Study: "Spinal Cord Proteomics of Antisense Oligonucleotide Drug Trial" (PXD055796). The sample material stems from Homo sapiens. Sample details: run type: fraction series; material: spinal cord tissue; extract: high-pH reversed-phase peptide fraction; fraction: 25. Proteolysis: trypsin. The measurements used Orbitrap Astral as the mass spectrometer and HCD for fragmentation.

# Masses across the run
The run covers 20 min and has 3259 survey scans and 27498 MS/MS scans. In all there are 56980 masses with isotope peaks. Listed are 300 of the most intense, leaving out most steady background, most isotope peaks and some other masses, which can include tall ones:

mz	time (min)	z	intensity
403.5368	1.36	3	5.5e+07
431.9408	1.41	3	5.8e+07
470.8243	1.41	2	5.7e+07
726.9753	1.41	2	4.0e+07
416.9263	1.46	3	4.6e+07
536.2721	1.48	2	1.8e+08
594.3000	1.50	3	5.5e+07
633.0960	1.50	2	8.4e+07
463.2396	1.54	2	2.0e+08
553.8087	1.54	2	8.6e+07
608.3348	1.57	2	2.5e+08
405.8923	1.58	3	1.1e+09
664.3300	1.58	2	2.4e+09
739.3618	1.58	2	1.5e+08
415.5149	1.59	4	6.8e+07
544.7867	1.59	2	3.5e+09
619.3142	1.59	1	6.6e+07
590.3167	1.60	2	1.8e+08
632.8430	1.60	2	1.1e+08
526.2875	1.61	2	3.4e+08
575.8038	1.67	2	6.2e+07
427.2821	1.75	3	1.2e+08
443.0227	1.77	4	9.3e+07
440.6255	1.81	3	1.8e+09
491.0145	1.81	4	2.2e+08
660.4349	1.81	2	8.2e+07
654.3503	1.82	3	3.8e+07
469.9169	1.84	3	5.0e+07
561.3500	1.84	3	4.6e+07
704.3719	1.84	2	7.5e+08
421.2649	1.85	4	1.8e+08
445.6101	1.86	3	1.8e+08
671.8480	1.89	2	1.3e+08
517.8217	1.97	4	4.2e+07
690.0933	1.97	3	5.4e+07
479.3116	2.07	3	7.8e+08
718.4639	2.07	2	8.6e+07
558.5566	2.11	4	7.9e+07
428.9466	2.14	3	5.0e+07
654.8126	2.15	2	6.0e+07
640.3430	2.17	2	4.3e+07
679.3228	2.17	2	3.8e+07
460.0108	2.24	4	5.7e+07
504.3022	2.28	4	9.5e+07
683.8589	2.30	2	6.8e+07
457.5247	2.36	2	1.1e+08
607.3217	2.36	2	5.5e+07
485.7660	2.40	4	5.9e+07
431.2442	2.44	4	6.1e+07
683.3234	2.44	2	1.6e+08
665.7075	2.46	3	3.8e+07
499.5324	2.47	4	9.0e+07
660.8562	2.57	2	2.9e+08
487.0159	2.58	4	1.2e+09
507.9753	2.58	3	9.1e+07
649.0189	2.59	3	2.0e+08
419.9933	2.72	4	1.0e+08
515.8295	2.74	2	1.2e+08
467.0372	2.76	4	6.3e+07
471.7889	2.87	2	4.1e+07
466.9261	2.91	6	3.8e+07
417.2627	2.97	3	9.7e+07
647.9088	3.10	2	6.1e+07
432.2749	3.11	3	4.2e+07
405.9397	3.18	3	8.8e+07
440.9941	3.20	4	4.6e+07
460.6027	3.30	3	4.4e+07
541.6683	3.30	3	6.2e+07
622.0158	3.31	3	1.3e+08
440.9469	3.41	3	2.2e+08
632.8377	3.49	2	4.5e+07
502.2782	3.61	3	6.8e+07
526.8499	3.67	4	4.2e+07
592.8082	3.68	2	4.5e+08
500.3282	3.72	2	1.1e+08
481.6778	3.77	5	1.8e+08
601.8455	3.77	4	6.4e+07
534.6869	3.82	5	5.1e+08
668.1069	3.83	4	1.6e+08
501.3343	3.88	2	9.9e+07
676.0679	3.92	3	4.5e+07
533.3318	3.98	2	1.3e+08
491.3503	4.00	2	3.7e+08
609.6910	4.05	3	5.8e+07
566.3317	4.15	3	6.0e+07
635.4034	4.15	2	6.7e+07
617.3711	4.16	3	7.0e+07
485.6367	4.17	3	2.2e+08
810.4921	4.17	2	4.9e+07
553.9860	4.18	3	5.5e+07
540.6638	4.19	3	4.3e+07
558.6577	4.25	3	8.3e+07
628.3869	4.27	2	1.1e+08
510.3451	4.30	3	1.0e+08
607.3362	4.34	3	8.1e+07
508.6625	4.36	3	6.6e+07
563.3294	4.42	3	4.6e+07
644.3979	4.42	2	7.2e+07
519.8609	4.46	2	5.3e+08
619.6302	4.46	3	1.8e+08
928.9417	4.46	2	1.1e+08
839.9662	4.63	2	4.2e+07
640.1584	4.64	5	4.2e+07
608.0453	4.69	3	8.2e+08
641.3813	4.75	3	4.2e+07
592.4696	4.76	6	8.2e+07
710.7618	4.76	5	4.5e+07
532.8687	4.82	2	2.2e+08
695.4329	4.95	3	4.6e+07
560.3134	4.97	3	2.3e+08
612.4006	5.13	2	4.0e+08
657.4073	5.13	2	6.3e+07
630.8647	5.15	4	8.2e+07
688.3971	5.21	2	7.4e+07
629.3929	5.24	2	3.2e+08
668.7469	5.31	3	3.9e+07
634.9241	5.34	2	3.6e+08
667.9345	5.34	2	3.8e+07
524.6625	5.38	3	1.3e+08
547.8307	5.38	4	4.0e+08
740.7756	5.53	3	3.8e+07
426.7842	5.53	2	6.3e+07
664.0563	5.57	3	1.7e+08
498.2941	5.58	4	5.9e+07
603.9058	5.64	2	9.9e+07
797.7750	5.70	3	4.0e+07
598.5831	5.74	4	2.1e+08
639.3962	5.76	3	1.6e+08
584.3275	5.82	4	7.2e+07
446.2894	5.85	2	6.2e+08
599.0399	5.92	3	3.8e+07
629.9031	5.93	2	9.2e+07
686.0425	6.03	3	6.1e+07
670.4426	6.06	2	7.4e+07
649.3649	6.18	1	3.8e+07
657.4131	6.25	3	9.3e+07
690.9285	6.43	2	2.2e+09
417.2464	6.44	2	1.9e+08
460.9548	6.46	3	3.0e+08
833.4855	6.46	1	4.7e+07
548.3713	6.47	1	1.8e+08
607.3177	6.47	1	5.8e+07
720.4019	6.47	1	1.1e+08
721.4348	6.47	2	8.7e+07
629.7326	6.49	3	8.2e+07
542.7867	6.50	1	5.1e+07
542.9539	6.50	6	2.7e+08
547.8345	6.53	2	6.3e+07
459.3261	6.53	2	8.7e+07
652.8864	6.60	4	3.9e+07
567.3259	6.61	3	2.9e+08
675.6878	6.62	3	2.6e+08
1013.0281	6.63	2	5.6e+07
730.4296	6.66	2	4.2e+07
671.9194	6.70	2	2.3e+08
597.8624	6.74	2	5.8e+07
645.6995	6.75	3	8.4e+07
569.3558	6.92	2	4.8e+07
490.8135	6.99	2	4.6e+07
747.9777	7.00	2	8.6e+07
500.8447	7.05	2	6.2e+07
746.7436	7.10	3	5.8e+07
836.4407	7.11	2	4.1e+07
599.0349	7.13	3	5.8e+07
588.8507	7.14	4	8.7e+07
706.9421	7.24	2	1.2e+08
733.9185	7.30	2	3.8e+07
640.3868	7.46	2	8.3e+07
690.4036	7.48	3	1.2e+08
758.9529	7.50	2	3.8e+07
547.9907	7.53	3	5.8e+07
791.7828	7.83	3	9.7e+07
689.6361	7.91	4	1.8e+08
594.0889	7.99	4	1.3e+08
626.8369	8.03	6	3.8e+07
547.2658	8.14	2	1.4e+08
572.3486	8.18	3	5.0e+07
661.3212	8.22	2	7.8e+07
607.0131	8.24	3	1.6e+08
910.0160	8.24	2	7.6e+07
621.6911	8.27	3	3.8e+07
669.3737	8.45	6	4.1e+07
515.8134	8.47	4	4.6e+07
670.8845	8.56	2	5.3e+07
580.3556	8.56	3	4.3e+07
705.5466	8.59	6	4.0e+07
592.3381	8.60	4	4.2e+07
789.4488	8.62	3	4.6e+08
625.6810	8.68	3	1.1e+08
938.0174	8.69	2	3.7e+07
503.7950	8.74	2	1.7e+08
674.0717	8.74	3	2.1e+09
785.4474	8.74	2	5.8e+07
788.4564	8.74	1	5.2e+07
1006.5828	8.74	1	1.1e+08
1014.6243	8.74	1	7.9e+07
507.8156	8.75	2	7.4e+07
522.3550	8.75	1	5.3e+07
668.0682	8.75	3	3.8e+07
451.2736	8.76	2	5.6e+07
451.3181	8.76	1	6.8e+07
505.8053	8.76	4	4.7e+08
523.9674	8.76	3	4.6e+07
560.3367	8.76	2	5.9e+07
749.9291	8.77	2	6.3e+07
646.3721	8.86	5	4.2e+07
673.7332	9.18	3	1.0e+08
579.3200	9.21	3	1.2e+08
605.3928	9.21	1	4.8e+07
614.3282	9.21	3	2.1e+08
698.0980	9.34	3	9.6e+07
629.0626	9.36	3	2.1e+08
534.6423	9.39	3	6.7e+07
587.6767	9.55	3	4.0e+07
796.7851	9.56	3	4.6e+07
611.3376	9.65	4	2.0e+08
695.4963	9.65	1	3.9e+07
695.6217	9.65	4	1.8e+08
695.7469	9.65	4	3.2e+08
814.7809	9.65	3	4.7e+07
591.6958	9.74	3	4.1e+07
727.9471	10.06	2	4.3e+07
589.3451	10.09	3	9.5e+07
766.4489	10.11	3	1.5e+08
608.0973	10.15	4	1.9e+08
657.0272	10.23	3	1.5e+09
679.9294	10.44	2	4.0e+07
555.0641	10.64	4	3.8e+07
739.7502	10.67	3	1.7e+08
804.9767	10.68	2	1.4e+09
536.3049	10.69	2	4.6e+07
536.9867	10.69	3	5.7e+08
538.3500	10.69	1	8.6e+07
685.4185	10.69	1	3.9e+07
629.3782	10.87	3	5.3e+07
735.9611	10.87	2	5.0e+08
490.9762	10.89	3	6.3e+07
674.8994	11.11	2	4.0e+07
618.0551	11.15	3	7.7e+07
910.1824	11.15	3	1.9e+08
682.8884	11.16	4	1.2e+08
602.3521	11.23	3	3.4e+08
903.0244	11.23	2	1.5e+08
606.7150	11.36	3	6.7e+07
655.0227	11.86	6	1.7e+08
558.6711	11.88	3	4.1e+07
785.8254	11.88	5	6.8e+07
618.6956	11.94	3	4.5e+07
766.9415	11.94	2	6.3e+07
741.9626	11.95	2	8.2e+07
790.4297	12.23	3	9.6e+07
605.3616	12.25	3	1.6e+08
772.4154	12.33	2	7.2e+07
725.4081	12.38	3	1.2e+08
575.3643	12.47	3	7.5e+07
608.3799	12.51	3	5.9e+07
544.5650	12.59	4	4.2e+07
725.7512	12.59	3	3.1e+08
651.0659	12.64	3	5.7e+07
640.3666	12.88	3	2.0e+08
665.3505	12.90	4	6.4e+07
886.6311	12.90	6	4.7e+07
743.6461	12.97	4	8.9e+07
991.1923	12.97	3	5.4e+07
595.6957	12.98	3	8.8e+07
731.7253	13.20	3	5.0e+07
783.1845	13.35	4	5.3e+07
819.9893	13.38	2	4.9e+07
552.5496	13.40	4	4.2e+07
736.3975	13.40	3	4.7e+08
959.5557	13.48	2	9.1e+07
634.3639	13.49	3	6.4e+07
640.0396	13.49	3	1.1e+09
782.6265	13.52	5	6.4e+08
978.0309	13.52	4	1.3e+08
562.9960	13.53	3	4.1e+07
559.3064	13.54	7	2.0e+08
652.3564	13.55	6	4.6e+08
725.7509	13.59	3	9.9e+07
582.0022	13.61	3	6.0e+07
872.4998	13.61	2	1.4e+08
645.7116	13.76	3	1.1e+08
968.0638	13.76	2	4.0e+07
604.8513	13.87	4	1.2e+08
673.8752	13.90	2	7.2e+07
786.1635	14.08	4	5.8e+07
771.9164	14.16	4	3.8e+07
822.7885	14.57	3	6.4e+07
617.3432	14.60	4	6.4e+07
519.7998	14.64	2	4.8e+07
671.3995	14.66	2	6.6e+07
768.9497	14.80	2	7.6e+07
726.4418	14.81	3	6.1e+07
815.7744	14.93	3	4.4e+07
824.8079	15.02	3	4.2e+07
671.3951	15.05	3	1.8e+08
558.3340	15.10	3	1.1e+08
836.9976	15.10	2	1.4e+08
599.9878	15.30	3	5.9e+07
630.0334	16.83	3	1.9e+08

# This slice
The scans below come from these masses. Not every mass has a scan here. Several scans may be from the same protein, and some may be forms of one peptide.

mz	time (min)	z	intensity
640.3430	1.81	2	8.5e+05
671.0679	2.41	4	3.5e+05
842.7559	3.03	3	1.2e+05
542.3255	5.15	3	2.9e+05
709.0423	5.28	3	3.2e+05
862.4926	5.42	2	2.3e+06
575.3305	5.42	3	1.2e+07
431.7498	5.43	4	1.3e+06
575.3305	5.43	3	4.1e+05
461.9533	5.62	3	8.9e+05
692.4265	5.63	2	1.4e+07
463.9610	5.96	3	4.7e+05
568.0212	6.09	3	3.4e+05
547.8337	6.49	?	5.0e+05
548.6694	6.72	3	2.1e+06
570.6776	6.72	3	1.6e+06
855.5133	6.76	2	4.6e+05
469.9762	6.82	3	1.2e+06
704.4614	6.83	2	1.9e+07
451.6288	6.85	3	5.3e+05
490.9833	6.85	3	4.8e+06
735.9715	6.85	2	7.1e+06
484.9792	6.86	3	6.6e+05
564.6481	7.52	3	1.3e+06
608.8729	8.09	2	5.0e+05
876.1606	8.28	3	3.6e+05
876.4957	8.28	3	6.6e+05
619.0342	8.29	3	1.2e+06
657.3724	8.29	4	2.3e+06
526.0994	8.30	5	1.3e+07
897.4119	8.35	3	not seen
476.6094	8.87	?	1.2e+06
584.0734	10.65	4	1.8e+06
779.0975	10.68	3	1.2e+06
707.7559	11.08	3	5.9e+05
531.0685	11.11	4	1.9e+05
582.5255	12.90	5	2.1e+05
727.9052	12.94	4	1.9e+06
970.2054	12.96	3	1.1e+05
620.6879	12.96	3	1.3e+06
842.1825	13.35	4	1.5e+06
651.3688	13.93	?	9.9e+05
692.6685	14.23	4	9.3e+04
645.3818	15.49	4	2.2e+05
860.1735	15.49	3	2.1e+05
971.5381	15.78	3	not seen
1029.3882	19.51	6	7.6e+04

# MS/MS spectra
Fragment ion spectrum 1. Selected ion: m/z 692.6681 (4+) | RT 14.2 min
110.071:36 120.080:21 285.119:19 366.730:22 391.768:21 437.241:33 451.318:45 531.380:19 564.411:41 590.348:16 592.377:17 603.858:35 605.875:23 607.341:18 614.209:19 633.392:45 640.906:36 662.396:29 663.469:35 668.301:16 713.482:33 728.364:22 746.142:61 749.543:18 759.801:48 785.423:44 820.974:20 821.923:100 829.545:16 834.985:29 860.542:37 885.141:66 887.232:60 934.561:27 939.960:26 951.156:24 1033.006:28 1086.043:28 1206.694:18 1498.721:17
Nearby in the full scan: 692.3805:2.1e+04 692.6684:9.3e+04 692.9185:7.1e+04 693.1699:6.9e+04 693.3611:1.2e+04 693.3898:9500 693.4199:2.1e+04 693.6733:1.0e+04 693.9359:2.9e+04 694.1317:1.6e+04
Peptide candidates:
1. [TMTpro]-LLLSEEASLNIPAVAAAHVIK[TMTpro] | 90%
Protein: Rho GTPase-activating protein 33 (ARHGAP33, O14559)
Assignments:
- y1, 451.32
- y2, 564.41
- b5, 860.54
- y10++, 640.91
- H immonium, 110.07
- y3, 663.47
- b4-H2O, 713.48
- b2, 531.38
- y9++, 592.38

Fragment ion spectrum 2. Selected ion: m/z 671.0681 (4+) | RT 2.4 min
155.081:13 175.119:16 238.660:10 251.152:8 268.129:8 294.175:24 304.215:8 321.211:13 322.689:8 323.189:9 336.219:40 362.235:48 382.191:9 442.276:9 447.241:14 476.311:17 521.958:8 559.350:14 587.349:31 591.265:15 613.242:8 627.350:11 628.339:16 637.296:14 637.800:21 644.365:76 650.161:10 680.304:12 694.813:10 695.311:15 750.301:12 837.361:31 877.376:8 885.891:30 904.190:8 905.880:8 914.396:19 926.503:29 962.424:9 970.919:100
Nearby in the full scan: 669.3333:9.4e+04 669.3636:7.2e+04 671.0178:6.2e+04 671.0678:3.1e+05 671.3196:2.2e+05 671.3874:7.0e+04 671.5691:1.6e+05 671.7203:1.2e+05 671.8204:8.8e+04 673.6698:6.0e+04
Peptide candidates:
1. [TMTpro]-GPQGPP[Oxidation]GPP[Oxidation]GDDGMRGEDGEIGPR | 75%
2. another sequence or form | 25%
Protein: Collagen alpha-1(XI) chain (COL11A1, P12107), if the peptide is right
Assignments:
- y19++, 970.92
- b4, 644.37
- b1, 362.24
- b3, 587.35
- y16++, 837.36
- y17++, 885.89
- y12++ isotope, 637.80
- y18++, 914.40
- y1, 175.12
- y6, 628.34
- y13++ isotope, 695.31
- a3, 559.35
- y12++, 637.30
- int GP, 155.08
- y13++, 694.81
- y4, 442.28
- y17-NH3++, 877.38
- int GPP[Oxidation], 268.13
- y18-NH3++, 905.88

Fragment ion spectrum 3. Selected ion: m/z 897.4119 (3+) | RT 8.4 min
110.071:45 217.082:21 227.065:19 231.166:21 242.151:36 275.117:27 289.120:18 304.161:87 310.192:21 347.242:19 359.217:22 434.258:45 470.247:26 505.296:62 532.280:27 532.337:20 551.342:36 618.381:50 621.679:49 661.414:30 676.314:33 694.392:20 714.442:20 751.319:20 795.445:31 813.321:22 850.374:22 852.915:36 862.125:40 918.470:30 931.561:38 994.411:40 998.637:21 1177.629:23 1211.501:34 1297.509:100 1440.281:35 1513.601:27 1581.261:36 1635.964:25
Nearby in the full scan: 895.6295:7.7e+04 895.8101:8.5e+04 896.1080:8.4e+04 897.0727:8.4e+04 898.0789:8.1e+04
Peptide candidates:
1. [TMTpro]-EALC[Carbamidomethyl]RQ[Deamidated]LSESESSLEMDDER via the M+1 peak | 75%
2. another sequence or form | 25%
Protein: Coiled-coil domain-containing protein 6 (CCDC6, Q16204), if the peptide is right
Assignments:
- y11, 1297.51
- y2, 304.16
- b2, 505.30
- b3, 618.38
- b1, 434.26
- y8, 994.41
- b6++, 532.28
- y13, 1513.60

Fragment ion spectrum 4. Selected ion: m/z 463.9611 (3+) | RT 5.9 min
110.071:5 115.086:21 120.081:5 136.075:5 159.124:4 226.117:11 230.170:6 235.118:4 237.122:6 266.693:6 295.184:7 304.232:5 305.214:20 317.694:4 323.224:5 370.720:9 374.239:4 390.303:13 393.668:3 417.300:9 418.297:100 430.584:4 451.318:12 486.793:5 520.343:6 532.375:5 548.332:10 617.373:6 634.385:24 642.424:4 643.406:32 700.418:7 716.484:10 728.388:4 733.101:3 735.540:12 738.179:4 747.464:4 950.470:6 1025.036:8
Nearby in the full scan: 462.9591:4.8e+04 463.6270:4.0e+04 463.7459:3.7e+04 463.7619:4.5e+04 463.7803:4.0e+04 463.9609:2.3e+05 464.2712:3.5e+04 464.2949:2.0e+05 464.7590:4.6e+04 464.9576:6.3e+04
Peptide candidates:
1. [TMTpro]-LPQLNS[Dehydrated]K[TMTpro] | 80%
2. [TMTpro]-IPQLNS[Dehydrated]K[TMTpro] | 5%
Leucine and isoleucine cannot be told apart here.
Protein: Phytanoyl-CoA hydroxylase-interacting protein-like (PHYHIPL, Q96FC7) (or a close relative)
Assignments, taking the likeliest candidate:
- b1, 418.30
- b3, 643.41
- y3, 634.39
- tag ion, 305.21
- a1, 390.30
- y1, 451.32
- int PQ, 226.12
- y2, 520.34
- y6++, 486.79
- y4, 747.46
- y3++, 317.69
- y4++, 374.24

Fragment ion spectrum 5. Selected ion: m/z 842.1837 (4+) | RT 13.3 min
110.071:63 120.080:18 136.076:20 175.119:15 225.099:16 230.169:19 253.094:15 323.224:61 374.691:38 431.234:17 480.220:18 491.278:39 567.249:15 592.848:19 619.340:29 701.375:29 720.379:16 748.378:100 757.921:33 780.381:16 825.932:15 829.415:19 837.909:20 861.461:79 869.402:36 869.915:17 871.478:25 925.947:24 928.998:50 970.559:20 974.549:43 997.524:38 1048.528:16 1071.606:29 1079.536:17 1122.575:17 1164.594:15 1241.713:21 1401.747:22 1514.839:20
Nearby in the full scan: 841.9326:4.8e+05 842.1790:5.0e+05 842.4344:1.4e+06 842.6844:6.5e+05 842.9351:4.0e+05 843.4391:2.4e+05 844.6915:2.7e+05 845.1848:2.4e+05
Peptide candidates:
1. [TMTpro]-AGADIELGC[Carbamidomethyl]STPLMEASQEGHLELVK[TMTpro] via the M+2 peak | 25%
2. [TMTpro]-AGADEILGC[Carbamidomethyl]STPLMEASQEGHLELVK[TMTpro] via the M+2 peak | 5%
3. [TMTpro]-AGADIELGC[Carbamidomethyl]STPLMEASQ[Deamidated]EGHLELVK[TMTpro] via the M+1 peak | 5%
4. another sequence or form | 65%
Protein: Ankyrin repeat and KH domain-containing protein 1 (ANKHD1, Q8IWZ3), if the peptide is right
Assignments, taking the likeliest candidate:
- b6, 861.46
- H immonium, 110.07
- b7, 974.55
- y11++, 757.92
- b4, 619.34
- y11, 1514.84

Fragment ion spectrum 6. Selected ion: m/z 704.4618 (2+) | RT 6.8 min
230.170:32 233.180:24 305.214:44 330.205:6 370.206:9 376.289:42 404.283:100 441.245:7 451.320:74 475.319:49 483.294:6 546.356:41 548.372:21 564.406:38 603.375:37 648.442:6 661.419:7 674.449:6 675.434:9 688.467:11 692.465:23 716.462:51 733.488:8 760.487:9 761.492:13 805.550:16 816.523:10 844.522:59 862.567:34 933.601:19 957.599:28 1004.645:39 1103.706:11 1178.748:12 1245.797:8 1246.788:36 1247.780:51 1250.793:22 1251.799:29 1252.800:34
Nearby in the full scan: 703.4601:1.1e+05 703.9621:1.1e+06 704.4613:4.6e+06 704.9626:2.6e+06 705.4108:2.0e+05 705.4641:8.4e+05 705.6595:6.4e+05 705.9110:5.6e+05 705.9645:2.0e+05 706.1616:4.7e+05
Peptide candidates:
1. [TMTpro]-VAAGLQIK[TMTpro] | 99%
Protein: Importin subunit beta-1 (KPNB1, Q14974)
Assignments:
- b1, 404.28
- y1, 451.32
- b6, 844.52
- b5, 716.46
- b2, 475.32
- tag ion, 305.21
- a1, 376.29
- b3, 546.36
- y7, 1004.65
- y2, 564.41
- b4, 603.38
- y5, 862.57
- b7, 957.60
- y3, 692.47
- y6, 933.60
- y4, 805.55
- a5, 688.47
- a6, 816.52
- int AGLQ, 370.21
- y3-NH3, 675.43
- y3-H2O, 674.45

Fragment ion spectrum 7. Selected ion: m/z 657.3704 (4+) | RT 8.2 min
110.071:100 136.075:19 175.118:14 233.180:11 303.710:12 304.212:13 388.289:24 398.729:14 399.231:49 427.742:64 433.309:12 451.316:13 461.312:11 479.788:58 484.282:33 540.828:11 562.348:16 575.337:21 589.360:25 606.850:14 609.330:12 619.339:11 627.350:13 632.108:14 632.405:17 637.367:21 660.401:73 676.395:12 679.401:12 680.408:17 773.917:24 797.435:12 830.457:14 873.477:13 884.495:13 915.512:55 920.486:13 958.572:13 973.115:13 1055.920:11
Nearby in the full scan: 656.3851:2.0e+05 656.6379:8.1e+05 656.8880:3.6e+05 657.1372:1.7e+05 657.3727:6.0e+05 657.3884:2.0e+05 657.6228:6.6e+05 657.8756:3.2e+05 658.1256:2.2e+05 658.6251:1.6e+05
Peptide candidates:
1. [TMTpro]-GVAGAHGLLC[Carbamidomethyl]LLSDHVDK[TMTpro]R | 99%
Protein: Glyoxylate reductase/hydroxypyruvate reductase (GRHPR, Q9UBQ7)
Assignments:
- H immonium, 110.07
- b5, 660.40
- b7++, 427.74
- y5++, 479.79
- y13++, 915.51
- b6++, 399.23
- b8++, 484.28
- b4, 589.36
- y10++, 773.92
- y8++, 637.37
- a5, 632.41
- y1, 175.12
- y11++, 830.46
- y5, 958.57
- y2++, 304.21
- a2, 433.31
- b9++, 540.83

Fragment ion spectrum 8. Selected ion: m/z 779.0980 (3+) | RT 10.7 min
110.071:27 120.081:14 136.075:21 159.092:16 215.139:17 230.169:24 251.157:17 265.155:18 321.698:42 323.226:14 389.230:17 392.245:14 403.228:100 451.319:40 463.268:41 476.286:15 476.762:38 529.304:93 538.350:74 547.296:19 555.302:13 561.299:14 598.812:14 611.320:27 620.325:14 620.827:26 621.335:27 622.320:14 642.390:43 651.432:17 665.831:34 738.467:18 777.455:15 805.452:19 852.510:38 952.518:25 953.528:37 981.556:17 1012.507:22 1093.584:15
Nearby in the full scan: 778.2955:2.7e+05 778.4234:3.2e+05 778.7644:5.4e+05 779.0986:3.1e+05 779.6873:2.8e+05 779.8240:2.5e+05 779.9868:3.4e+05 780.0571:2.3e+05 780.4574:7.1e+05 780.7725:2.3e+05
Peptide candidates:
1. [TMTpro]-SHIYFWTLEGGSLSK[TMTpro] via the M+2 peak | 99%
Protein: Echinoderm microtubule-associated protein-like 2 (EML2, O95834)
Assignments:
- b4++, 403.23
- b2, 529.30
- y2, 538.35
- b3, 642.39
- b3++, 321.70
- y1, 451.32
- b5++, 476.76
- y6, 852.51
- b5 isotope, 953.53
- b7-H2O++, 611.32
- H immonium, 110.07
- b7++ isotope, 620.83
- b5, 952.52
- Y immonium, 136.08
- b4, 805.45
- y4, 738.47
- b2++, 265.16
- y7, 981.56
- y3, 651.43
- int TL, 215.14
- W immonium, 159.09
- a4, 777.46
- b7++, 620.33
- F immonium, 120.08
- b1, 392.25

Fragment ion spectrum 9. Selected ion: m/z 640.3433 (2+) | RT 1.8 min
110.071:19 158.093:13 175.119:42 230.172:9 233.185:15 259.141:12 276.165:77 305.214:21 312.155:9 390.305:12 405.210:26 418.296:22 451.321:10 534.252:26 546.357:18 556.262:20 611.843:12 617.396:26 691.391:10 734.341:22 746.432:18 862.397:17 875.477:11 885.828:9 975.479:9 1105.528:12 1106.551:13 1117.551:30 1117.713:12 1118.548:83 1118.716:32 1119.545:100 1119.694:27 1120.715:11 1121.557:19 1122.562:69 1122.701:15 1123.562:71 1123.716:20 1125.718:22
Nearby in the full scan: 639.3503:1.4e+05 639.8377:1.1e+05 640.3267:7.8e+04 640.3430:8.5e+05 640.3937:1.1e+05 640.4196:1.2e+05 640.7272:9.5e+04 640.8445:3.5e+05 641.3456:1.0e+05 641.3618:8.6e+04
Peptide candidates:
1. [TMTpro]-LQAEEETR | 99%
Protein: Synemin (SYNM, O15061)
Assignments:
- y2, 276.17
- y1, 175.12
- y3, 405.21
- y4, 534.25
- b3, 617.40
- b1, 418.30
- y6, 734.34
- tag ion, 305.21
- b4, 746.43
- b2, 546.36
- y7, 862.40
- y1-NH3, 158.09
- y2-NH3, 259.14
- a1, 390.31
- b5, 875.48

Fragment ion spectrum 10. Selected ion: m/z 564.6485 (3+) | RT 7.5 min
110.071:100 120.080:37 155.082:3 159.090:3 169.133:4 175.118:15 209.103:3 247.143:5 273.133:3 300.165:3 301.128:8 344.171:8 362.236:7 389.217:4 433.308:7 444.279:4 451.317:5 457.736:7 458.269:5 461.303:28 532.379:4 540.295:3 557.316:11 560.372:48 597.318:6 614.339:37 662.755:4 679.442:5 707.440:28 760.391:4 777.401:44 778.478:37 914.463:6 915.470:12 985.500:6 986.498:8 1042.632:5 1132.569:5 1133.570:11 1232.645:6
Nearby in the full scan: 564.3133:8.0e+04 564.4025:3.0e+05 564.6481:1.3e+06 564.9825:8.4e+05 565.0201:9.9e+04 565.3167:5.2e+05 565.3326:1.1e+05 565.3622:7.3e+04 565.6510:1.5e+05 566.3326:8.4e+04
Peptide candidates:
1. [TMTpro]-GVVFAHYGPVWR | 99%
Protein: Cytochrome P450 2U1 (CYP2U1, Q7Z449)
Assignments:
- H immonium, 110.07
- b3, 560.37
- y6, 777.40
- F immonium, 120.08
- y5, 614.34
- b5, 778.48
- b4, 707.44
- b2, 461.30
- y1, 175.12
- y4, 557.32
- y2-NH3, 344.17
- int HY, 301.13
- b1, 362.24
- y7++, 457.74
- a2, 433.31
- y8, 985.50
- y7, 914.46
- y5-NH3, 597.32
- b6++, 458.27
- y9, 1132.57
- int VF, 247.14
- a4, 679.44
- a3, 532.38
- int HY-CO, 273.13
- y4-NH3, 540.30
- int GP, 155.08
- int AH, 209.10
- W immonium, 159.09

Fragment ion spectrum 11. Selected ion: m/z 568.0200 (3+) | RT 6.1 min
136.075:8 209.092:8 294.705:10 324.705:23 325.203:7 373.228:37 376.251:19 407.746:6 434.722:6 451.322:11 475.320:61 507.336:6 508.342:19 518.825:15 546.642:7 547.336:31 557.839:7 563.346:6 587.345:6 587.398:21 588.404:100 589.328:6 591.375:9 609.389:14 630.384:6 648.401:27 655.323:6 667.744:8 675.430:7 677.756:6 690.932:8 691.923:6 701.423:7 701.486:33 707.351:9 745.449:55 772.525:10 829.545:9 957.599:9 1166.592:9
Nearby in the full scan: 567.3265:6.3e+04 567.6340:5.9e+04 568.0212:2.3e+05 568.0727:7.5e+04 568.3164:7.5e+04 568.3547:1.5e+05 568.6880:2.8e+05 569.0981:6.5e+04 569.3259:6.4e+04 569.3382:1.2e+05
Peptide candidates:
1. [TMTpro]-AVLIAGQPGT[Dehydrated]GK[TMTpro] | 65%
2. another sequence or form | 35%
Protein: RuvB-like 2 (RUVBL2, Q9Y230), if the peptide is right
Assignments:
- b3, 588.40
- b2, 475.32
- y5, 745.45
- y5++, 373.23
- b4, 701.49
- y4, 648.40
- y4++, 324.71
- b1, 376.25
- y2, 508.34
- y1, 451.32
- b5, 772.53
- b6, 829.55
- b7, 957.60
- y3, 591.38
- y9++, 557.84
- y4-H2O, 630.38

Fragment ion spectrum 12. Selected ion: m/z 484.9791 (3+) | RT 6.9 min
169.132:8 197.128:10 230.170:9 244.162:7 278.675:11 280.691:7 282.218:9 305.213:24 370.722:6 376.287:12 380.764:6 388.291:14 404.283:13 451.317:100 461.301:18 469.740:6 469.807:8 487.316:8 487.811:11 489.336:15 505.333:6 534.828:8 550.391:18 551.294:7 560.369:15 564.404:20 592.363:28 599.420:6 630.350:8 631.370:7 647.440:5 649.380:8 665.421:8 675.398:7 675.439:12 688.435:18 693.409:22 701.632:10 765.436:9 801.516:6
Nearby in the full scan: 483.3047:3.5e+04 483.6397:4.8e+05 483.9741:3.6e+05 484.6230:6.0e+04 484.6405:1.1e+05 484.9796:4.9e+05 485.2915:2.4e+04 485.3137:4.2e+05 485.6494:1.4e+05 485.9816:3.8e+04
Peptide candidates: unidentified

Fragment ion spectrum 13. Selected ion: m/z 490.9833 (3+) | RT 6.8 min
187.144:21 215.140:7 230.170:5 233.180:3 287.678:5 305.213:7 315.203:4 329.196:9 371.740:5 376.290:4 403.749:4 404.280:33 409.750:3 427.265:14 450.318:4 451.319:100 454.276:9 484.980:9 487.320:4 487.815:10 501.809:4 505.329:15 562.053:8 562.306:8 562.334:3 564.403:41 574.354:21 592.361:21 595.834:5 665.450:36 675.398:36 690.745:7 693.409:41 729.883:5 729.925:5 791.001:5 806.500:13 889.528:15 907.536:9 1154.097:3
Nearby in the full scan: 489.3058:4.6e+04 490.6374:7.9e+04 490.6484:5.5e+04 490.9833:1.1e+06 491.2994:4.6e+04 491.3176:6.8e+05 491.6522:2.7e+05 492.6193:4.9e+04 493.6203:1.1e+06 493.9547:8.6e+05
Peptide candidates:
1. [TMTpro]-VTSTLTIK[TMTpro] | 99%
Protein: Immunoglobulin heavy constant mu (IGHM, P01871) (or a close relative)
Assignments:
- y1, 451.32
- y2, 564.40
- b4, 693.41
- y3, 665.45
- b4-H2O, 675.40
- b1, 404.28
- b3, 592.36
- b3-H2O, 574.35
- int TL-CO, 187.14
- b2, 505.33
- b6-H2O, 889.53
- b5, 806.50
- precursor-H2O+++, 484.98
- b6, 907.54
- int TL, 215.14
- tag ion, 305.21
- b2-H2O, 487.32
- a1, 376.29

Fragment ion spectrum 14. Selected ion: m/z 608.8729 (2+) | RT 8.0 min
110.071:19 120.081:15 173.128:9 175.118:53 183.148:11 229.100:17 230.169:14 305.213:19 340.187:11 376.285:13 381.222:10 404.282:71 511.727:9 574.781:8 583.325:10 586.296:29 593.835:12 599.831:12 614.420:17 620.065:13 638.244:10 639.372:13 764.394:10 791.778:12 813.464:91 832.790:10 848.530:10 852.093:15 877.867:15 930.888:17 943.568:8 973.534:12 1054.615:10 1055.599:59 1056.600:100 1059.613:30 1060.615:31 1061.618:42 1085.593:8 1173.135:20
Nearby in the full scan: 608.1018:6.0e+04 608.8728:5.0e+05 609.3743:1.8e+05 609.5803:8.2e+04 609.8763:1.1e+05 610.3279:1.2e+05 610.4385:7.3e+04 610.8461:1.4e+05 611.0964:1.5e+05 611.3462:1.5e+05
Peptide candidates:
1. [TMTpro]-VPLPMTVR | 95%
Protein: Phytanoyl-CoA hydroxylase-interacting protein-like (PHYHIPL, Q96FC7) (or a close relative)
Assignments:
- y7, 813.46
- b1, 404.28
- y1, 175.12
- y5-NH3, 586.30
- tag ion, 305.21
- b3, 614.42
- a1, 376.29
- b6, 943.57

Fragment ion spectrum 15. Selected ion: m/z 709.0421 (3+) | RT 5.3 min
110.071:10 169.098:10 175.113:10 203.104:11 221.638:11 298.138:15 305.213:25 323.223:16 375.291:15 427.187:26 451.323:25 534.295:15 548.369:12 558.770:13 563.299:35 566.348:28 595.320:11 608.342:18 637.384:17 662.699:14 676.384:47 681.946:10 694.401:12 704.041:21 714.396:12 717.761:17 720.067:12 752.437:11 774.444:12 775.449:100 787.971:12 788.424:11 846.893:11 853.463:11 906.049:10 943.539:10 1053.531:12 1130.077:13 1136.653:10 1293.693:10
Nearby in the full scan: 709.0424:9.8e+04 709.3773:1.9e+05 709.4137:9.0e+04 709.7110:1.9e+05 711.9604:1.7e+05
Peptide candidates:
1. [TMTpro]-EELVPAEETEQDK[TMTpro] | 99%
Protein: Inositol 1,4,5-trisphosphate-gated calcium channel ITPR1 (ITPR1, Q14643)
Assignments:
- b4, 775.45
- b3, 676.38
- b2, 563.30
- y2, 566.35
- y1, 451.32
- tag ion, 305.21
- int PAE, 298.14
- y6, 1053.53
- y3, 694.40
- b6, 943.54

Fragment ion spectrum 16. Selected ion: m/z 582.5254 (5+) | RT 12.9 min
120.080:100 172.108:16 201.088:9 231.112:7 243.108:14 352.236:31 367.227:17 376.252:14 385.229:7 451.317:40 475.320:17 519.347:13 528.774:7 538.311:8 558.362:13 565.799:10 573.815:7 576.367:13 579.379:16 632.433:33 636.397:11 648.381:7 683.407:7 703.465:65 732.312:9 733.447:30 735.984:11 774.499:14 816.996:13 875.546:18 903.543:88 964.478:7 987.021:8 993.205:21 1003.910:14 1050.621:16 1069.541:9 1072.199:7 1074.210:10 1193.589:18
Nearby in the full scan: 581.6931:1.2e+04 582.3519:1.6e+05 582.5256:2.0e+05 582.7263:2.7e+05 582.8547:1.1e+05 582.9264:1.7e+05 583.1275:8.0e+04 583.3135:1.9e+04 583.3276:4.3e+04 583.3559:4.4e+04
Peptide candidates:
1. [TMTpro]-AVTESINQLITLC[Carbamidomethyl]TQQAPGQK[TMTpro] | 90%
Protein: Talin-2 (TLN2, Q9Y4G6)
Assignments:
- y1, 451.32
- y4, 733.45
- b2, 475.32
- y4++, 367.23
- y2, 579.38
- b1, 376.25
- b3-H2O, 558.36
- b3, 576.37
- y3, 636.40

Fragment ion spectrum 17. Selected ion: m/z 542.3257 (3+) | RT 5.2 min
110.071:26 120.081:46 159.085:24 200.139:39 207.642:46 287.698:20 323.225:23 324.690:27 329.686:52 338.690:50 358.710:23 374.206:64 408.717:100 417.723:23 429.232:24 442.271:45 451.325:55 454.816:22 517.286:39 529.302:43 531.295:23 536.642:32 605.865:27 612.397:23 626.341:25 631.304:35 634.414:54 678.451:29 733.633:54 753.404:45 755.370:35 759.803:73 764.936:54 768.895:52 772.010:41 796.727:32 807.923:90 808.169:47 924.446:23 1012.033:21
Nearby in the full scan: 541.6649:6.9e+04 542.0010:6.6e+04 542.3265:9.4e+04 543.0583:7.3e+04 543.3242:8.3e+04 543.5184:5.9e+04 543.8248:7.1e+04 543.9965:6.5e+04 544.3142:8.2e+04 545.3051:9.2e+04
Peptide candidates:
1. [TMTpro]-HSFASLNIK[TMTpro] | 99%
Protein: Peripherin (PRPH, P41219)
Assignments:
- b5-H2O++, 408.72
- b4++, 374.21
- y1, 451.33
- b3-H2O++, 329.69
- b3++, 338.69
- F immonium, 120.08
- b1, 442.27
- b2, 529.30
- precursor-NH3+++, 536.64
- y3, 678.45
- H immonium, 110.07
- b5++, 417.72
- b7++, 531.30

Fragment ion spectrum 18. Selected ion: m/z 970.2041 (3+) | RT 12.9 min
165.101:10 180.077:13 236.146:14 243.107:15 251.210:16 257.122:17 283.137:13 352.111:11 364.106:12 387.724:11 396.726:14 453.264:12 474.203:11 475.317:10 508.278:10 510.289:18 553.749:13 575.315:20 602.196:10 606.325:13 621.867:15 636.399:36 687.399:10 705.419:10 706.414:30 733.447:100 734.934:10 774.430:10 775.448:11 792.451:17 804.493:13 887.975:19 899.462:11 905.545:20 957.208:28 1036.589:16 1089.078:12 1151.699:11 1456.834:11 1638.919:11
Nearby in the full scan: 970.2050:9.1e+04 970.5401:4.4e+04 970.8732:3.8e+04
Same neutral mass as scan 16, at another charge and at about the same time. Shared peaks include that scan's b2, y3 and y4.
Peptide candidates:
1. [TMTpro]-AVTESINQLITLC[Carbamidomethyl]TQQAPGQK[TMTpro] | 90%
Protein: Talin-2 (TLN2, Q9Y4G6)
Assignments:
- y4, 733.45
- y3, 636.40
- b5, 792.45
- y5, 804.49
- b11-H2O, 1456.83
- b2, 475.32
- b4-H2O, 687.40
- b5-H2O, 774.43
- b4, 705.42

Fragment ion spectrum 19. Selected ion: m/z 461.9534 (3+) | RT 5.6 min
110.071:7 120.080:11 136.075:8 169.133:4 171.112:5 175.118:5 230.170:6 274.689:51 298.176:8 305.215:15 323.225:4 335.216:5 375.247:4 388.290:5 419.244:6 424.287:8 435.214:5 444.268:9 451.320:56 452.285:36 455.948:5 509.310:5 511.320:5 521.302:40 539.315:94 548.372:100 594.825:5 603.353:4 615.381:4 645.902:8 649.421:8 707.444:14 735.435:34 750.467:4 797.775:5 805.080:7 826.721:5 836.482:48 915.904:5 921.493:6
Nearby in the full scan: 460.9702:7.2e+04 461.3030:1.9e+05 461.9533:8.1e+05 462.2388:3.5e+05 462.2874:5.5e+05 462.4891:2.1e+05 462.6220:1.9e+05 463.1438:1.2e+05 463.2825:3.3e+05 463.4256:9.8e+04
Peptide candidates:
1. [TMTpro]-FSPVTPK[TMTpro] | 98%
Protein: Zyxin (ZYX, Q15942)
Assignments:
- y2, 548.37
- b2, 539.32
- y1, 451.32
- y2++, 274.69
- b5, 836.48
- b2-H2O, 521.30
- b1, 452.29
- b4, 735.44
- tag ion, 305.22
- a4, 707.44
- F immonium, 120.08
- y3, 649.42
- a1, 424.29
- int PVT, 298.18
- a2, 511.32
- precursor-H2O+++, 455.95

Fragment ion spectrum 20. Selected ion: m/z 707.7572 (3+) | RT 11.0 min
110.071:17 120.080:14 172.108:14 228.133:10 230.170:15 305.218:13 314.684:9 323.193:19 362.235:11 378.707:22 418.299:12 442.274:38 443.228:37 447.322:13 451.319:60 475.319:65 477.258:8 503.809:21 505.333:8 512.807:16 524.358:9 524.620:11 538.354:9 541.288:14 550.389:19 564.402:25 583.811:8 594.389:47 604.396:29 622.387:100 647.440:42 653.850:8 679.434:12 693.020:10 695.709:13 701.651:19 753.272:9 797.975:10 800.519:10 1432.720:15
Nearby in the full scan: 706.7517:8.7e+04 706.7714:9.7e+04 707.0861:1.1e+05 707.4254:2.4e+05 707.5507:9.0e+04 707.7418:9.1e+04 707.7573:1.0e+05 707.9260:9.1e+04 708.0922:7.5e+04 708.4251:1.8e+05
Peptide candidates:
1. [TMTpro]-ISVPVHSFASLN[Deamidated]IK[TMTpro] | 98%
Protein: Peripherin (PRPH, P41219)
Assignments:
- y1, 451.32
- b3, 604.40
- y2, 564.40
- b7-H2O++, 503.81
- H immonium, 110.07
- b7++, 512.81
- F immonium, 120.08
- y3, 679.43
- b1, 418.30
- b5, 800.52
- b2, 505.33

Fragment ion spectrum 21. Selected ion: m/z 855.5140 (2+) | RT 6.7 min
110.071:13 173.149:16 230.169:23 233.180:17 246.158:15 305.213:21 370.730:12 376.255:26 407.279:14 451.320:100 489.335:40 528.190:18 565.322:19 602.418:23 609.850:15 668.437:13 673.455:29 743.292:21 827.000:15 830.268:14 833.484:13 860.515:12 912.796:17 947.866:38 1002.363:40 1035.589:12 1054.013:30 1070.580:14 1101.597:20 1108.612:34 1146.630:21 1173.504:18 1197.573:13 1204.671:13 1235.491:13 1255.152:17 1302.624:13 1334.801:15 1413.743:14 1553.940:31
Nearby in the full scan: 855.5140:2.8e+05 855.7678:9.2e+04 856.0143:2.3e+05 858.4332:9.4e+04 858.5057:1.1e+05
Peptide candidates:
1. [TMTpro]-ALLAC[Carbamidomethyl]QGQLK[TMTpro] | 99%
Protein: Intermembrane lipid transfer protein VPS13D (VPS13D, Q5THJ4)
Assignments:
- y1, 451.32
- b2, 489.34
- y7, 1108.61
- b4, 673.46
- b1, 376.26
- b3, 602.42
- b8, 1146.63
- tag ion, 305.21
- y9, 1334.80
- b5, 833.48
- y8-NH3, 1204.67
- y5-NH3, 860.52

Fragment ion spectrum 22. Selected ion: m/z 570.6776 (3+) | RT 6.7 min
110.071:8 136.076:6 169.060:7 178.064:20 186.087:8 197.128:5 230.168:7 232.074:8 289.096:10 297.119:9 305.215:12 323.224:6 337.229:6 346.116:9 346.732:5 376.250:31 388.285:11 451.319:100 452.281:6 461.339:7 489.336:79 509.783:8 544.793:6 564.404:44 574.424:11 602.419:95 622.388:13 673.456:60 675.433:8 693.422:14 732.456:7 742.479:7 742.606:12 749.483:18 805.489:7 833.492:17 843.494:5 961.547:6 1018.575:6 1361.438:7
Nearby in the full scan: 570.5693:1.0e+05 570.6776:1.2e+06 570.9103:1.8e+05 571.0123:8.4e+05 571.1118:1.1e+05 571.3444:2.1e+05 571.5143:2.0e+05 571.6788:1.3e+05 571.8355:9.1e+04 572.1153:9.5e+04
Same neutral mass as scan 21, in a different charge state and at about the same time. The peaks in common include that scan's b1, b2, b3, b4, b5 and y1.
Peptide candidates:
1. [TMTpro]-ALLAC[Carbamidomethyl]QGQLK[TMTpro] | 99%
Protein: Intermembrane lipid transfer protein VPS13D (VPS13D, Q5THJ4)
Assignments:
- y1, 451.32
- b3, 602.42
- b2, 489.34
- b4, 673.46
- y2, 564.40
- b1, 376.25
- y4, 749.48
- b5, 833.49
- tag ion, 305.22
- a3, 574.42
- int C[Carbamidomethyl]Q, 289.10
- int C[Carbamidomethyl]QG, 346.12
- int QG, 186.09
- y3-NH3, 675.43
- int AC[Carbamidomethyl], 232.07
- a2, 461.34
- y4-NH3, 732.46
- a5, 805.49
- b7, 1018.58
- b6, 961.55
- y3++, 346.73

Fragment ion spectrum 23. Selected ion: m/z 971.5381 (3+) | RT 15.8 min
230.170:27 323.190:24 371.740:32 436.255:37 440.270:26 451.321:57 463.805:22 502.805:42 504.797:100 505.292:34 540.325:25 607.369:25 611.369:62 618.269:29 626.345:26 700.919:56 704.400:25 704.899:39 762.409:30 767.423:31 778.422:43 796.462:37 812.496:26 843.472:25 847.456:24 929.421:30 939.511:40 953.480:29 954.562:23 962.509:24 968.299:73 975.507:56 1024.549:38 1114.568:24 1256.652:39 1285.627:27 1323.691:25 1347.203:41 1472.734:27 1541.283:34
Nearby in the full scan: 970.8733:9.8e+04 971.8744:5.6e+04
Peptide candidates:
1. [TMTpro]-IIPNHELVGELAALYLESISPSSR | 60%
2. another sequence or form | 40%
Protein: WD repeat-containing protein 81 (WDR81, Q562E7), if the peptide is right
Assignments:
- b6++, 504.80
- y9, 975.51
- y11++, 626.35
- b5++, 440.27

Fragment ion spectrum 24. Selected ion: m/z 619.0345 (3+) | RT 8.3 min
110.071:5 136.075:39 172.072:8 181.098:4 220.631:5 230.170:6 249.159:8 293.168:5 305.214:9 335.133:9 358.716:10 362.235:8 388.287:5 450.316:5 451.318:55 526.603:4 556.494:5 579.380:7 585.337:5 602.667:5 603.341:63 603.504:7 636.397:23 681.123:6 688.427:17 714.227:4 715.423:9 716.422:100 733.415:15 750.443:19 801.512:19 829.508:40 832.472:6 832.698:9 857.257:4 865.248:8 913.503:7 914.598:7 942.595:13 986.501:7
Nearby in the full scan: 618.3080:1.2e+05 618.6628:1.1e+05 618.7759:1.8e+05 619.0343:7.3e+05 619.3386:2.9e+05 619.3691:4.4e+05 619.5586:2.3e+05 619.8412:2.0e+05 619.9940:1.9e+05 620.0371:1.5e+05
Peptide candidates:
1. [TMTpro]-GPSGLLLYNGQK[TMTpro] | 99%
Protein: Isoform 6 of Agrin (AGRN, O00468-6) (or a close relative)
Assignments:
- b5, 716.42
- b4, 603.34
- y1, 451.32
- b6, 829.51
- Y immonium, 136.08
- y3, 636.40
- y4, 750.44
- a6, 801.51
- a5, 688.43
- y4-NH3, 733.42
- b7, 942.60
- tag ion, 305.21
- int YNG, 335.13
- b1, 362.24
- int NG, 172.07
- y5, 913.50
- y2, 579.38
- a7, 914.60
- b4-H2O, 585.34

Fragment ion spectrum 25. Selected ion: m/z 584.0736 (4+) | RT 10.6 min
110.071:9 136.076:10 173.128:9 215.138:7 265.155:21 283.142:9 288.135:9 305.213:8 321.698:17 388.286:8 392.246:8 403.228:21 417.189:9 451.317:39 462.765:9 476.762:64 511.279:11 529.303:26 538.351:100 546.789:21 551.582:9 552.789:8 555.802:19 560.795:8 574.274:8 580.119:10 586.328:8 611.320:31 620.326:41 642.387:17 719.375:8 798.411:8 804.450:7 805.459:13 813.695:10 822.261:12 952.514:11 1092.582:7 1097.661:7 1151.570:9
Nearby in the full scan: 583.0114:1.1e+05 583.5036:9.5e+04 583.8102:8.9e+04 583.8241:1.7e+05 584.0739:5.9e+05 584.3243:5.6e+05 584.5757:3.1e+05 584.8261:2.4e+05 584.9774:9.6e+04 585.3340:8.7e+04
Peptide candidates:
1. [TMTpro]-SHIYFWTLEGGSLSK[TMTpro] | 99%
Protein: Echinoderm microtubule-associated protein-like 2 (EML2, O95834)
Assignments:
- y2, 538.35
- b5++, 476.76
- b7++, 620.33
- y1, 451.32
- b7-H2O++, 611.32
- b2, 529.30
- b4++, 403.23
- b2++, 265.16
- b3++, 321.70
- b3, 642.39
- b4, 805.46
- b5, 952.51
- Y immonium, 136.08
- H immonium, 110.07
- int WT, 288.14
- tag ion, 305.21
- b1, 392.25
- b6-H2O++, 560.80
- b11++, 798.41
- int TL, 215.14

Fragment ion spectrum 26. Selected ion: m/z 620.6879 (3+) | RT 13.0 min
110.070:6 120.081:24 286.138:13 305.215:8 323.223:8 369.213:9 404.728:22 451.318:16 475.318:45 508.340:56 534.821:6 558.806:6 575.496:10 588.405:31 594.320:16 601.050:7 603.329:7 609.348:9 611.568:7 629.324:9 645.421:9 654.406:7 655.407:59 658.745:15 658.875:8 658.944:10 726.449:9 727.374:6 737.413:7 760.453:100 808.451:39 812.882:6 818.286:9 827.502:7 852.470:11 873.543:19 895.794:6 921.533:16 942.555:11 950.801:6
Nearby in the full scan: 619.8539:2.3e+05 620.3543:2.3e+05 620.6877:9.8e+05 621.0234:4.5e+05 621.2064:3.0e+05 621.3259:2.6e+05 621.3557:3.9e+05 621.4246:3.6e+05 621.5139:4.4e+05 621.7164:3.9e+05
Peptide candidates:
1. [TMTpro]-GLIGDLC[Carbamidomethyl]TAFGK[TMTpro] | 99%
Protein: Importin subunit beta-1 (KPNB1, Q14974)
Assignments:
- b5, 760.45
- y3, 655.41
- y2, 508.34
- b2, 475.32
- b3, 588.41
- F immonium, 120.08
- b6, 873.54
- y1, 451.32
- int IGD, 286.14
- y4, 726.45
- b4, 645.42
- tag ion, 305.22
- y5, 827.50

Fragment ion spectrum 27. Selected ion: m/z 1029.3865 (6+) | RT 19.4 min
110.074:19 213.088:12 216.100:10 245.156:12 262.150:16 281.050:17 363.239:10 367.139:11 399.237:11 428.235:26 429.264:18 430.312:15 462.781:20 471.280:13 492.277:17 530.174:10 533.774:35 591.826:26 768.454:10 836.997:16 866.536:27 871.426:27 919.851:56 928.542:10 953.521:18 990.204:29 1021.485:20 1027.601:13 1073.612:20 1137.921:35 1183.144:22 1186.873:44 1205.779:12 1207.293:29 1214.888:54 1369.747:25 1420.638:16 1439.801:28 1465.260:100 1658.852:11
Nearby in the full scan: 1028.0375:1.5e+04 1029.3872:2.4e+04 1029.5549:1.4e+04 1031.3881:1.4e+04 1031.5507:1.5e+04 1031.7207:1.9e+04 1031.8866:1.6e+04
Peptide candidates: no reliable match

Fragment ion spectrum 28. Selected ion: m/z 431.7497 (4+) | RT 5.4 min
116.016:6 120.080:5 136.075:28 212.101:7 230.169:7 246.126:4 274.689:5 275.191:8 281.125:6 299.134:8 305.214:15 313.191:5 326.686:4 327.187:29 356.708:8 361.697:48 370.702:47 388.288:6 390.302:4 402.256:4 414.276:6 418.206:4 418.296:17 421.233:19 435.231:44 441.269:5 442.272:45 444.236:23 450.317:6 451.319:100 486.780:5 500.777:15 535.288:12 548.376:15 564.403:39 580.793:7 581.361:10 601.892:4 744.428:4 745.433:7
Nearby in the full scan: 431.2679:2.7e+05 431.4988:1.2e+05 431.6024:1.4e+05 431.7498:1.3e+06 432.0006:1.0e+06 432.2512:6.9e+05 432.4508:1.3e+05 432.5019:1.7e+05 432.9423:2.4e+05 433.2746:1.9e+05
Peptide candidates:
1. [TMTpro]-HPNSFIC[Carbamidomethyl]LK[TMTpro] | 99%
Protein: Mimecan (OGN, P20774)
Assignments:
- y1, 451.32
- b4-H2O++, 361.70
- b4++, 370.70
- b1, 442.27
- b5-H2O++, 435.23
- y2, 564.40
- b3++, 327.19
- b5++, 444.24
- b6++, 500.78
- tag ion, 305.21
- int PNS, 299.13
- int PN, 212.10
- b7++, 580.79
- a1, 414.28
- int PNS-H2O, 281.13
- F immonium, 120.08

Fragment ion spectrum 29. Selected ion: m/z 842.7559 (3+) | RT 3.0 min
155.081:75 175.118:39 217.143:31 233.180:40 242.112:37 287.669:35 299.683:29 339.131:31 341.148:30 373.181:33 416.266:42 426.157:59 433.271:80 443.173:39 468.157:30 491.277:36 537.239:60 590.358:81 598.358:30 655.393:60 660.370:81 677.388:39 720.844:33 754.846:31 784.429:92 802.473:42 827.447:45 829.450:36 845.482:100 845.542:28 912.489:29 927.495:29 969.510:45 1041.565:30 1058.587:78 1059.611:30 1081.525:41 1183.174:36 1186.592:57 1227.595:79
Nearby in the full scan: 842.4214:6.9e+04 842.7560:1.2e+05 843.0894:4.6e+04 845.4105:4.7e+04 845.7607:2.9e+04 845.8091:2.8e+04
Peptide candidates:
1. [TMTpro]-Q[Deamidated]RSPAPGSPDEEGGAEAPAAGIR via the M+1 peak | 85%
2. another sequence or form | 15%
Protein: Synemin (SYNM, O15061)
Assignments:
- b5, 845.48
- y8, 784.43
- b2, 590.36
- b3-NH3, 660.37
- y13, 1227.60
- int PG, 155.08
- y7, 655.39
- y11, 969.51
- y4, 416.27
- y12-NH3, 1081.53
- b3, 677.39
- y1, 175.12
- int PGS, 242.11
- b7-H2O++, 491.28
- y16-H2O++, 754.85
- y10, 912.49

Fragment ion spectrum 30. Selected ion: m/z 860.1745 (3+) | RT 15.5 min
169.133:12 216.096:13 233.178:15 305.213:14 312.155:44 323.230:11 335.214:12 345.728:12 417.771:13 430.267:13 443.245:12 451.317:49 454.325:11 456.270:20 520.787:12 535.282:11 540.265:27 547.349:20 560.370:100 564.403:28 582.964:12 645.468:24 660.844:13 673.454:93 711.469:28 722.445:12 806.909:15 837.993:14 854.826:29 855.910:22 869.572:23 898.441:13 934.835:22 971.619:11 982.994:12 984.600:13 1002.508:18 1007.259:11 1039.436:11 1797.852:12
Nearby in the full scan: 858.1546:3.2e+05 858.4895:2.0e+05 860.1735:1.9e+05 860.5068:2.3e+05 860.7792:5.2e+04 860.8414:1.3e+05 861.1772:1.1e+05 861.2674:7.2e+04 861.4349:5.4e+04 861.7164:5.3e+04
Peptide candidates:
1. [TMTpro]-AIAIPVDLDSQVNNLFLK[TMTpro] | 90%
Protein: Inositol 1,4,5-trisphosphate-gated calcium channel ITPR1 (ITPR1, Q14643)
Assignments:
- b3, 560.37
- b4, 673.45
- y1, 451.32
- int PVD, 312.16
- y2, 564.40
- y3, 711.47
- int PVDLD, 540.27
- b6, 869.57
- tag ion, 305.21
- b7, 984.60

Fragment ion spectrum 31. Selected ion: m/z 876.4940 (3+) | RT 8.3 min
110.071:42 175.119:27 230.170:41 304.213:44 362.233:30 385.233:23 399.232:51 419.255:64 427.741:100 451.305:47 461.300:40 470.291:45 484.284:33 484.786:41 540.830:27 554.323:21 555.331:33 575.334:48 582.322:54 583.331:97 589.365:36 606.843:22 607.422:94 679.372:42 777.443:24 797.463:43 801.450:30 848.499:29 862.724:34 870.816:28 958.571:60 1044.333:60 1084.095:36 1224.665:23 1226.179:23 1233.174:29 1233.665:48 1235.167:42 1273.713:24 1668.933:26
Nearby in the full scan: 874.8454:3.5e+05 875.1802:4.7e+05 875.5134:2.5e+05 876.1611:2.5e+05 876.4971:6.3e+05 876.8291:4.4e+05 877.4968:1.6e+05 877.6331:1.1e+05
Peptide candidates:
1. [TMTpro]-GVAGAHGLLC[Carbamidomethyl]LLSDHVDK[TMTpro]R via the M+1 peak | 99%
Protein: Glyoxylate reductase/hydroxypyruvate reductase (GRHPR, Q9UBQ7)
Assignments:
- b7++, 427.74
- y2, 607.42
- y5, 958.57
- b6++, 399.23
- y2++, 304.21
- b6, 797.46
- H immonium, 110.07
- b8++ isotope, 484.79
- b2, 461.30
- b4, 589.37
- b8++, 484.28
- b1, 362.23
- y1, 175.12
- b9++, 540.83
- b14, 1668.93
- b13++, 777.44
- y8, 1273.71

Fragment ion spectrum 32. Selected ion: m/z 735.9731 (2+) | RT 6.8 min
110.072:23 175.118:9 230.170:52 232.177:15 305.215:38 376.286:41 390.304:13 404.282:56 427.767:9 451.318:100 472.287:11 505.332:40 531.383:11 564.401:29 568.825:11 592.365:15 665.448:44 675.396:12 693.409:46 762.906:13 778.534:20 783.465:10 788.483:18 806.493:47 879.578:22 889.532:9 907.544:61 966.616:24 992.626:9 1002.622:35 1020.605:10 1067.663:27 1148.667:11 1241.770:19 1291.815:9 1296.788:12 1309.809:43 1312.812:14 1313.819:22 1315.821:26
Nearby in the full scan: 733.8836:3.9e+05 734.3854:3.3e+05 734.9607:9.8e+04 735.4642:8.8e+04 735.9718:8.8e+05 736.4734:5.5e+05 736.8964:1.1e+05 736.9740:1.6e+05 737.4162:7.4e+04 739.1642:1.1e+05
Same neutral mass as scan 13, at another charge and at about the same time. The peaks in common include that scan's b2, b3, b4, b5, b6, y1, y2 and y3.
Peptide candidates:
1. [TMTpro]-VTSTLTIK[TMTpro] | 99%
Protein: Immunoglobulin heavy constant mu (IGHM, P01871) (or a close relative)
Assignments:
- y1, 451.32
- b6, 907.54
- b1, 404.28
- b5, 806.49
- b4, 693.41
- y3, 665.45
- a1, 376.29
- b2, 505.33
- tag ion, 305.22
- b7-H2O, 1002.62
- y2, 564.40
- y7, 1067.66
- y6, 966.62
- y5, 879.58
- y4, 778.53
- b5-H2O, 788.48
- b3, 592.37
- b4-H2O, 675.40
- b6-H2O, 889.53

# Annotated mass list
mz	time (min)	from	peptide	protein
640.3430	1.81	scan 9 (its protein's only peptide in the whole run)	[TMTpro]-LQAEEETR	SYNM (rests on one peptide)
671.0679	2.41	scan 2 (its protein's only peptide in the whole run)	[TMTpro]-GPQGPP[Oxidation]GPP[Oxidation]GDDGMRGEDGEIGPR (uncertain)	COL11A1, if the peptide is right (rests on one peptide)
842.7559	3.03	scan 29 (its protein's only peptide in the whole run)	[TMTpro]-Q[Deamidated]RSPAPGSPDEEGGAEAPAAGIR via the M+1 peak	SYNM (rests on one peptide)
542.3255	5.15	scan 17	[TMTpro]-HSFASLNIK[TMTpro]	PRPH
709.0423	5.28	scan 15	[TMTpro]-EELVPAEETEQDK[TMTpro]	ITPR1
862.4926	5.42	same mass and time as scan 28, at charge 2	[TMTpro]-HPNSFIC[Carbamidomethyl]LK[TMTpro]	OGN
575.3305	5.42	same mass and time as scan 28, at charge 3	[TMTpro]-HPNSFIC[Carbamidomethyl]LK[TMTpro]	OGN
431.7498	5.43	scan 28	[TMTpro]-HPNSFIC[Carbamidomethyl]LK[TMTpro]	OGN
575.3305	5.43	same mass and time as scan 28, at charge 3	[TMTpro]-HPNSFIC[Carbamidomethyl]LK[TMTpro]	OGN
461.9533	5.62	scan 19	[TMTpro]-FSPVTPK[TMTpro]	ZYX
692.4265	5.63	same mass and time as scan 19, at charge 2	[TMTpro]-FSPVTPK[TMTpro]	ZYX
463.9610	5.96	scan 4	[TMTpro]-LPQLNS[Dehydrated]K[TMTpro] (I or L uncertain)	PHYHIPL (or a close relative)
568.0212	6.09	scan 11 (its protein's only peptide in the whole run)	[TMTpro]-AVLIAGQPGT[Dehydrated]GK[TMTpro] (uncertain)	RUVBL2, if the peptide is right (rests on one peptide)
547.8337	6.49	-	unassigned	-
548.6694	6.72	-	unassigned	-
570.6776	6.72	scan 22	[TMTpro]-ALLAC[Carbamidomethyl]QGQLK[TMTpro]	VPS13D
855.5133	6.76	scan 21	[TMTpro]-ALLAC[Carbamidomethyl]QGQLK[TMTpro]	VPS13D
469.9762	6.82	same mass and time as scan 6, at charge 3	[TMTpro]-VAAGLQIK[TMTpro]	KPNB1
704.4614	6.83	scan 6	[TMTpro]-VAAGLQIK[TMTpro]	KPNB1
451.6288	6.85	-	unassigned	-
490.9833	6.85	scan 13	[TMTpro]-VTSTLTIK[TMTpro]	IGHM (or a close relative)
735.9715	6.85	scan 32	[TMTpro]-VTSTLTIK[TMTpro]	IGHM (or a close relative)
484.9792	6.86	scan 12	unassigned	-
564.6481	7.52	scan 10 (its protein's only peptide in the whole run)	[TMTpro]-GVVFAHYGPVWR	CYP2U1 (rests on one peptide)
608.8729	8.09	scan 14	[TMTpro]-VPLPMTVR	PHYHIPL (or a close relative)
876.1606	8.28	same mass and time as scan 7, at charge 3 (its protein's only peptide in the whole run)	[TMTpro]-GVAGAHGLLC[Carbamidomethyl]LLSDHVDK[TMTpro]R	GRHPR (rests on one peptide)
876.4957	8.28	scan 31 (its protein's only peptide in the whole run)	[TMTpro]-GVAGAHGLLC[Carbamidomethyl]LLSDHVDK[TMTpro]R via the M+1 peak	GRHPR (rests on one peptide)
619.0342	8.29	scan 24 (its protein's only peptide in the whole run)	[TMTpro]-GPSGLLLYNGQK[TMTpro]	AGRN (or a close relative) (rests on one peptide)
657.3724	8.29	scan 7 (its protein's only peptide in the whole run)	[TMTpro]-GVAGAHGLLC[Carbamidomethyl]LLSDHVDK[TMTpro]R	GRHPR (rests on one peptide)
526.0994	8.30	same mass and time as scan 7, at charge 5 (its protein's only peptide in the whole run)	[TMTpro]-GVAGAHGLLC[Carbamidomethyl]LLSDHVDK[TMTpro]R	GRHPR (rests on one peptide)
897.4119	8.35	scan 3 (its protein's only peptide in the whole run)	[TMTpro]-EALC[Carbamidomethyl]RQ[Deamidated]LSESESSLEMDDER via the M+1 peak (uncertain)	CCDC6, if the peptide is right (rests on one peptide)
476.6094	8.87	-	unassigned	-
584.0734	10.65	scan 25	[TMTpro]-SHIYFWTLEGGSLSK[TMTpro]	EML2
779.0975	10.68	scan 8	[TMTpro]-SHIYFWTLEGGSLSK[TMTpro] via the M+2 peak	EML2
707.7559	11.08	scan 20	[TMTpro]-ISVPVHSFASLN[Deamidated]IK[TMTpro]	PRPH
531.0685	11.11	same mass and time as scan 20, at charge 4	[TMTpro]-ISVPVHSFASLN[Deamidated]IK[TMTpro]	PRPH
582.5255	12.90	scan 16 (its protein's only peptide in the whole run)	[TMTpro]-AVTESINQLITLC[Carbamidomethyl]TQQAPGQK[TMTpro]	TLN2 (rests on one peptide)
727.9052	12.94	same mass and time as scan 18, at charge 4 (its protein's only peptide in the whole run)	[TMTpro]-AVTESINQLITLC[Carbamidomethyl]TQQAPGQK[TMTpro]	TLN2 (rests on one peptide)
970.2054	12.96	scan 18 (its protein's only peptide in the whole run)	[TMTpro]-AVTESINQLITLC[Carbamidomethyl]TQQAPGQK[TMTpro]	TLN2 (rests on one peptide)
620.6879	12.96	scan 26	[TMTpro]-GLIGDLC[Carbamidomethyl]TAFGK[TMTpro]	KPNB1
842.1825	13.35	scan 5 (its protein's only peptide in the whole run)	[TMTpro]-AGADIELGC[Carbamidomethyl]STPLMEASQEGHLELVK[TMTpro] via the M+2 peak (only a guess)	ANKHD1, if the peptide is right (rests on one peptide)
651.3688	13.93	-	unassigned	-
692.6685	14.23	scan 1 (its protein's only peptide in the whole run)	[TMTpro]-LLLSEEASLNIPAVAAAHVIK[TMTpro]	ARHGAP33 (rests on one peptide)
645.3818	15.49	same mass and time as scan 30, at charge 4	[TMTpro]-AIAIPVDLDSQVNNLFLK[TMTpro]	ITPR1
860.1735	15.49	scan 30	[TMTpro]-AIAIPVDLDSQVNNLFLK[TMTpro]	ITPR1
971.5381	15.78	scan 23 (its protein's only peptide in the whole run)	[TMTpro]-IIPNHELVGELAALYLESISPSSR (uncertain)	WDR81, if the peptide is right (rests on one peptide)
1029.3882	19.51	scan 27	unassigned	-

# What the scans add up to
- Scans 4 and 14: 2 peptides of Phytanoyl-CoA hydroxylase-interacting protein-like (PHYHIPL, Q96FC7). These scans cover residues 112-119 and 300-306 of its 376 residues. Each could also come from a close relative.
- Scans 6 and 26: 2 peptides of Importin subunit beta-1 (KPNB1, Q14974). These scans cover residues 55-62 and 820-831 of its 876 residues.
- Scans 9 and 29: 2 peptides of Synemin (SYNM, O15061). These scans cover residues 221-228 and 1042-1064 of its 1565 residues.
- Scans 15 and 30: 2 peptides of Inositol 1,4,5-trisphosphate-gated calcium channel ITPR1 (ITPR1, Q14643). These scans cover residues 1557-1574 and 2520-2532 of its 2758 residues.
- Scans 17 and 20: 2 peptides of Peripherin (PRPH, P41219). These scans cover residues 407-420 of its 470 residues.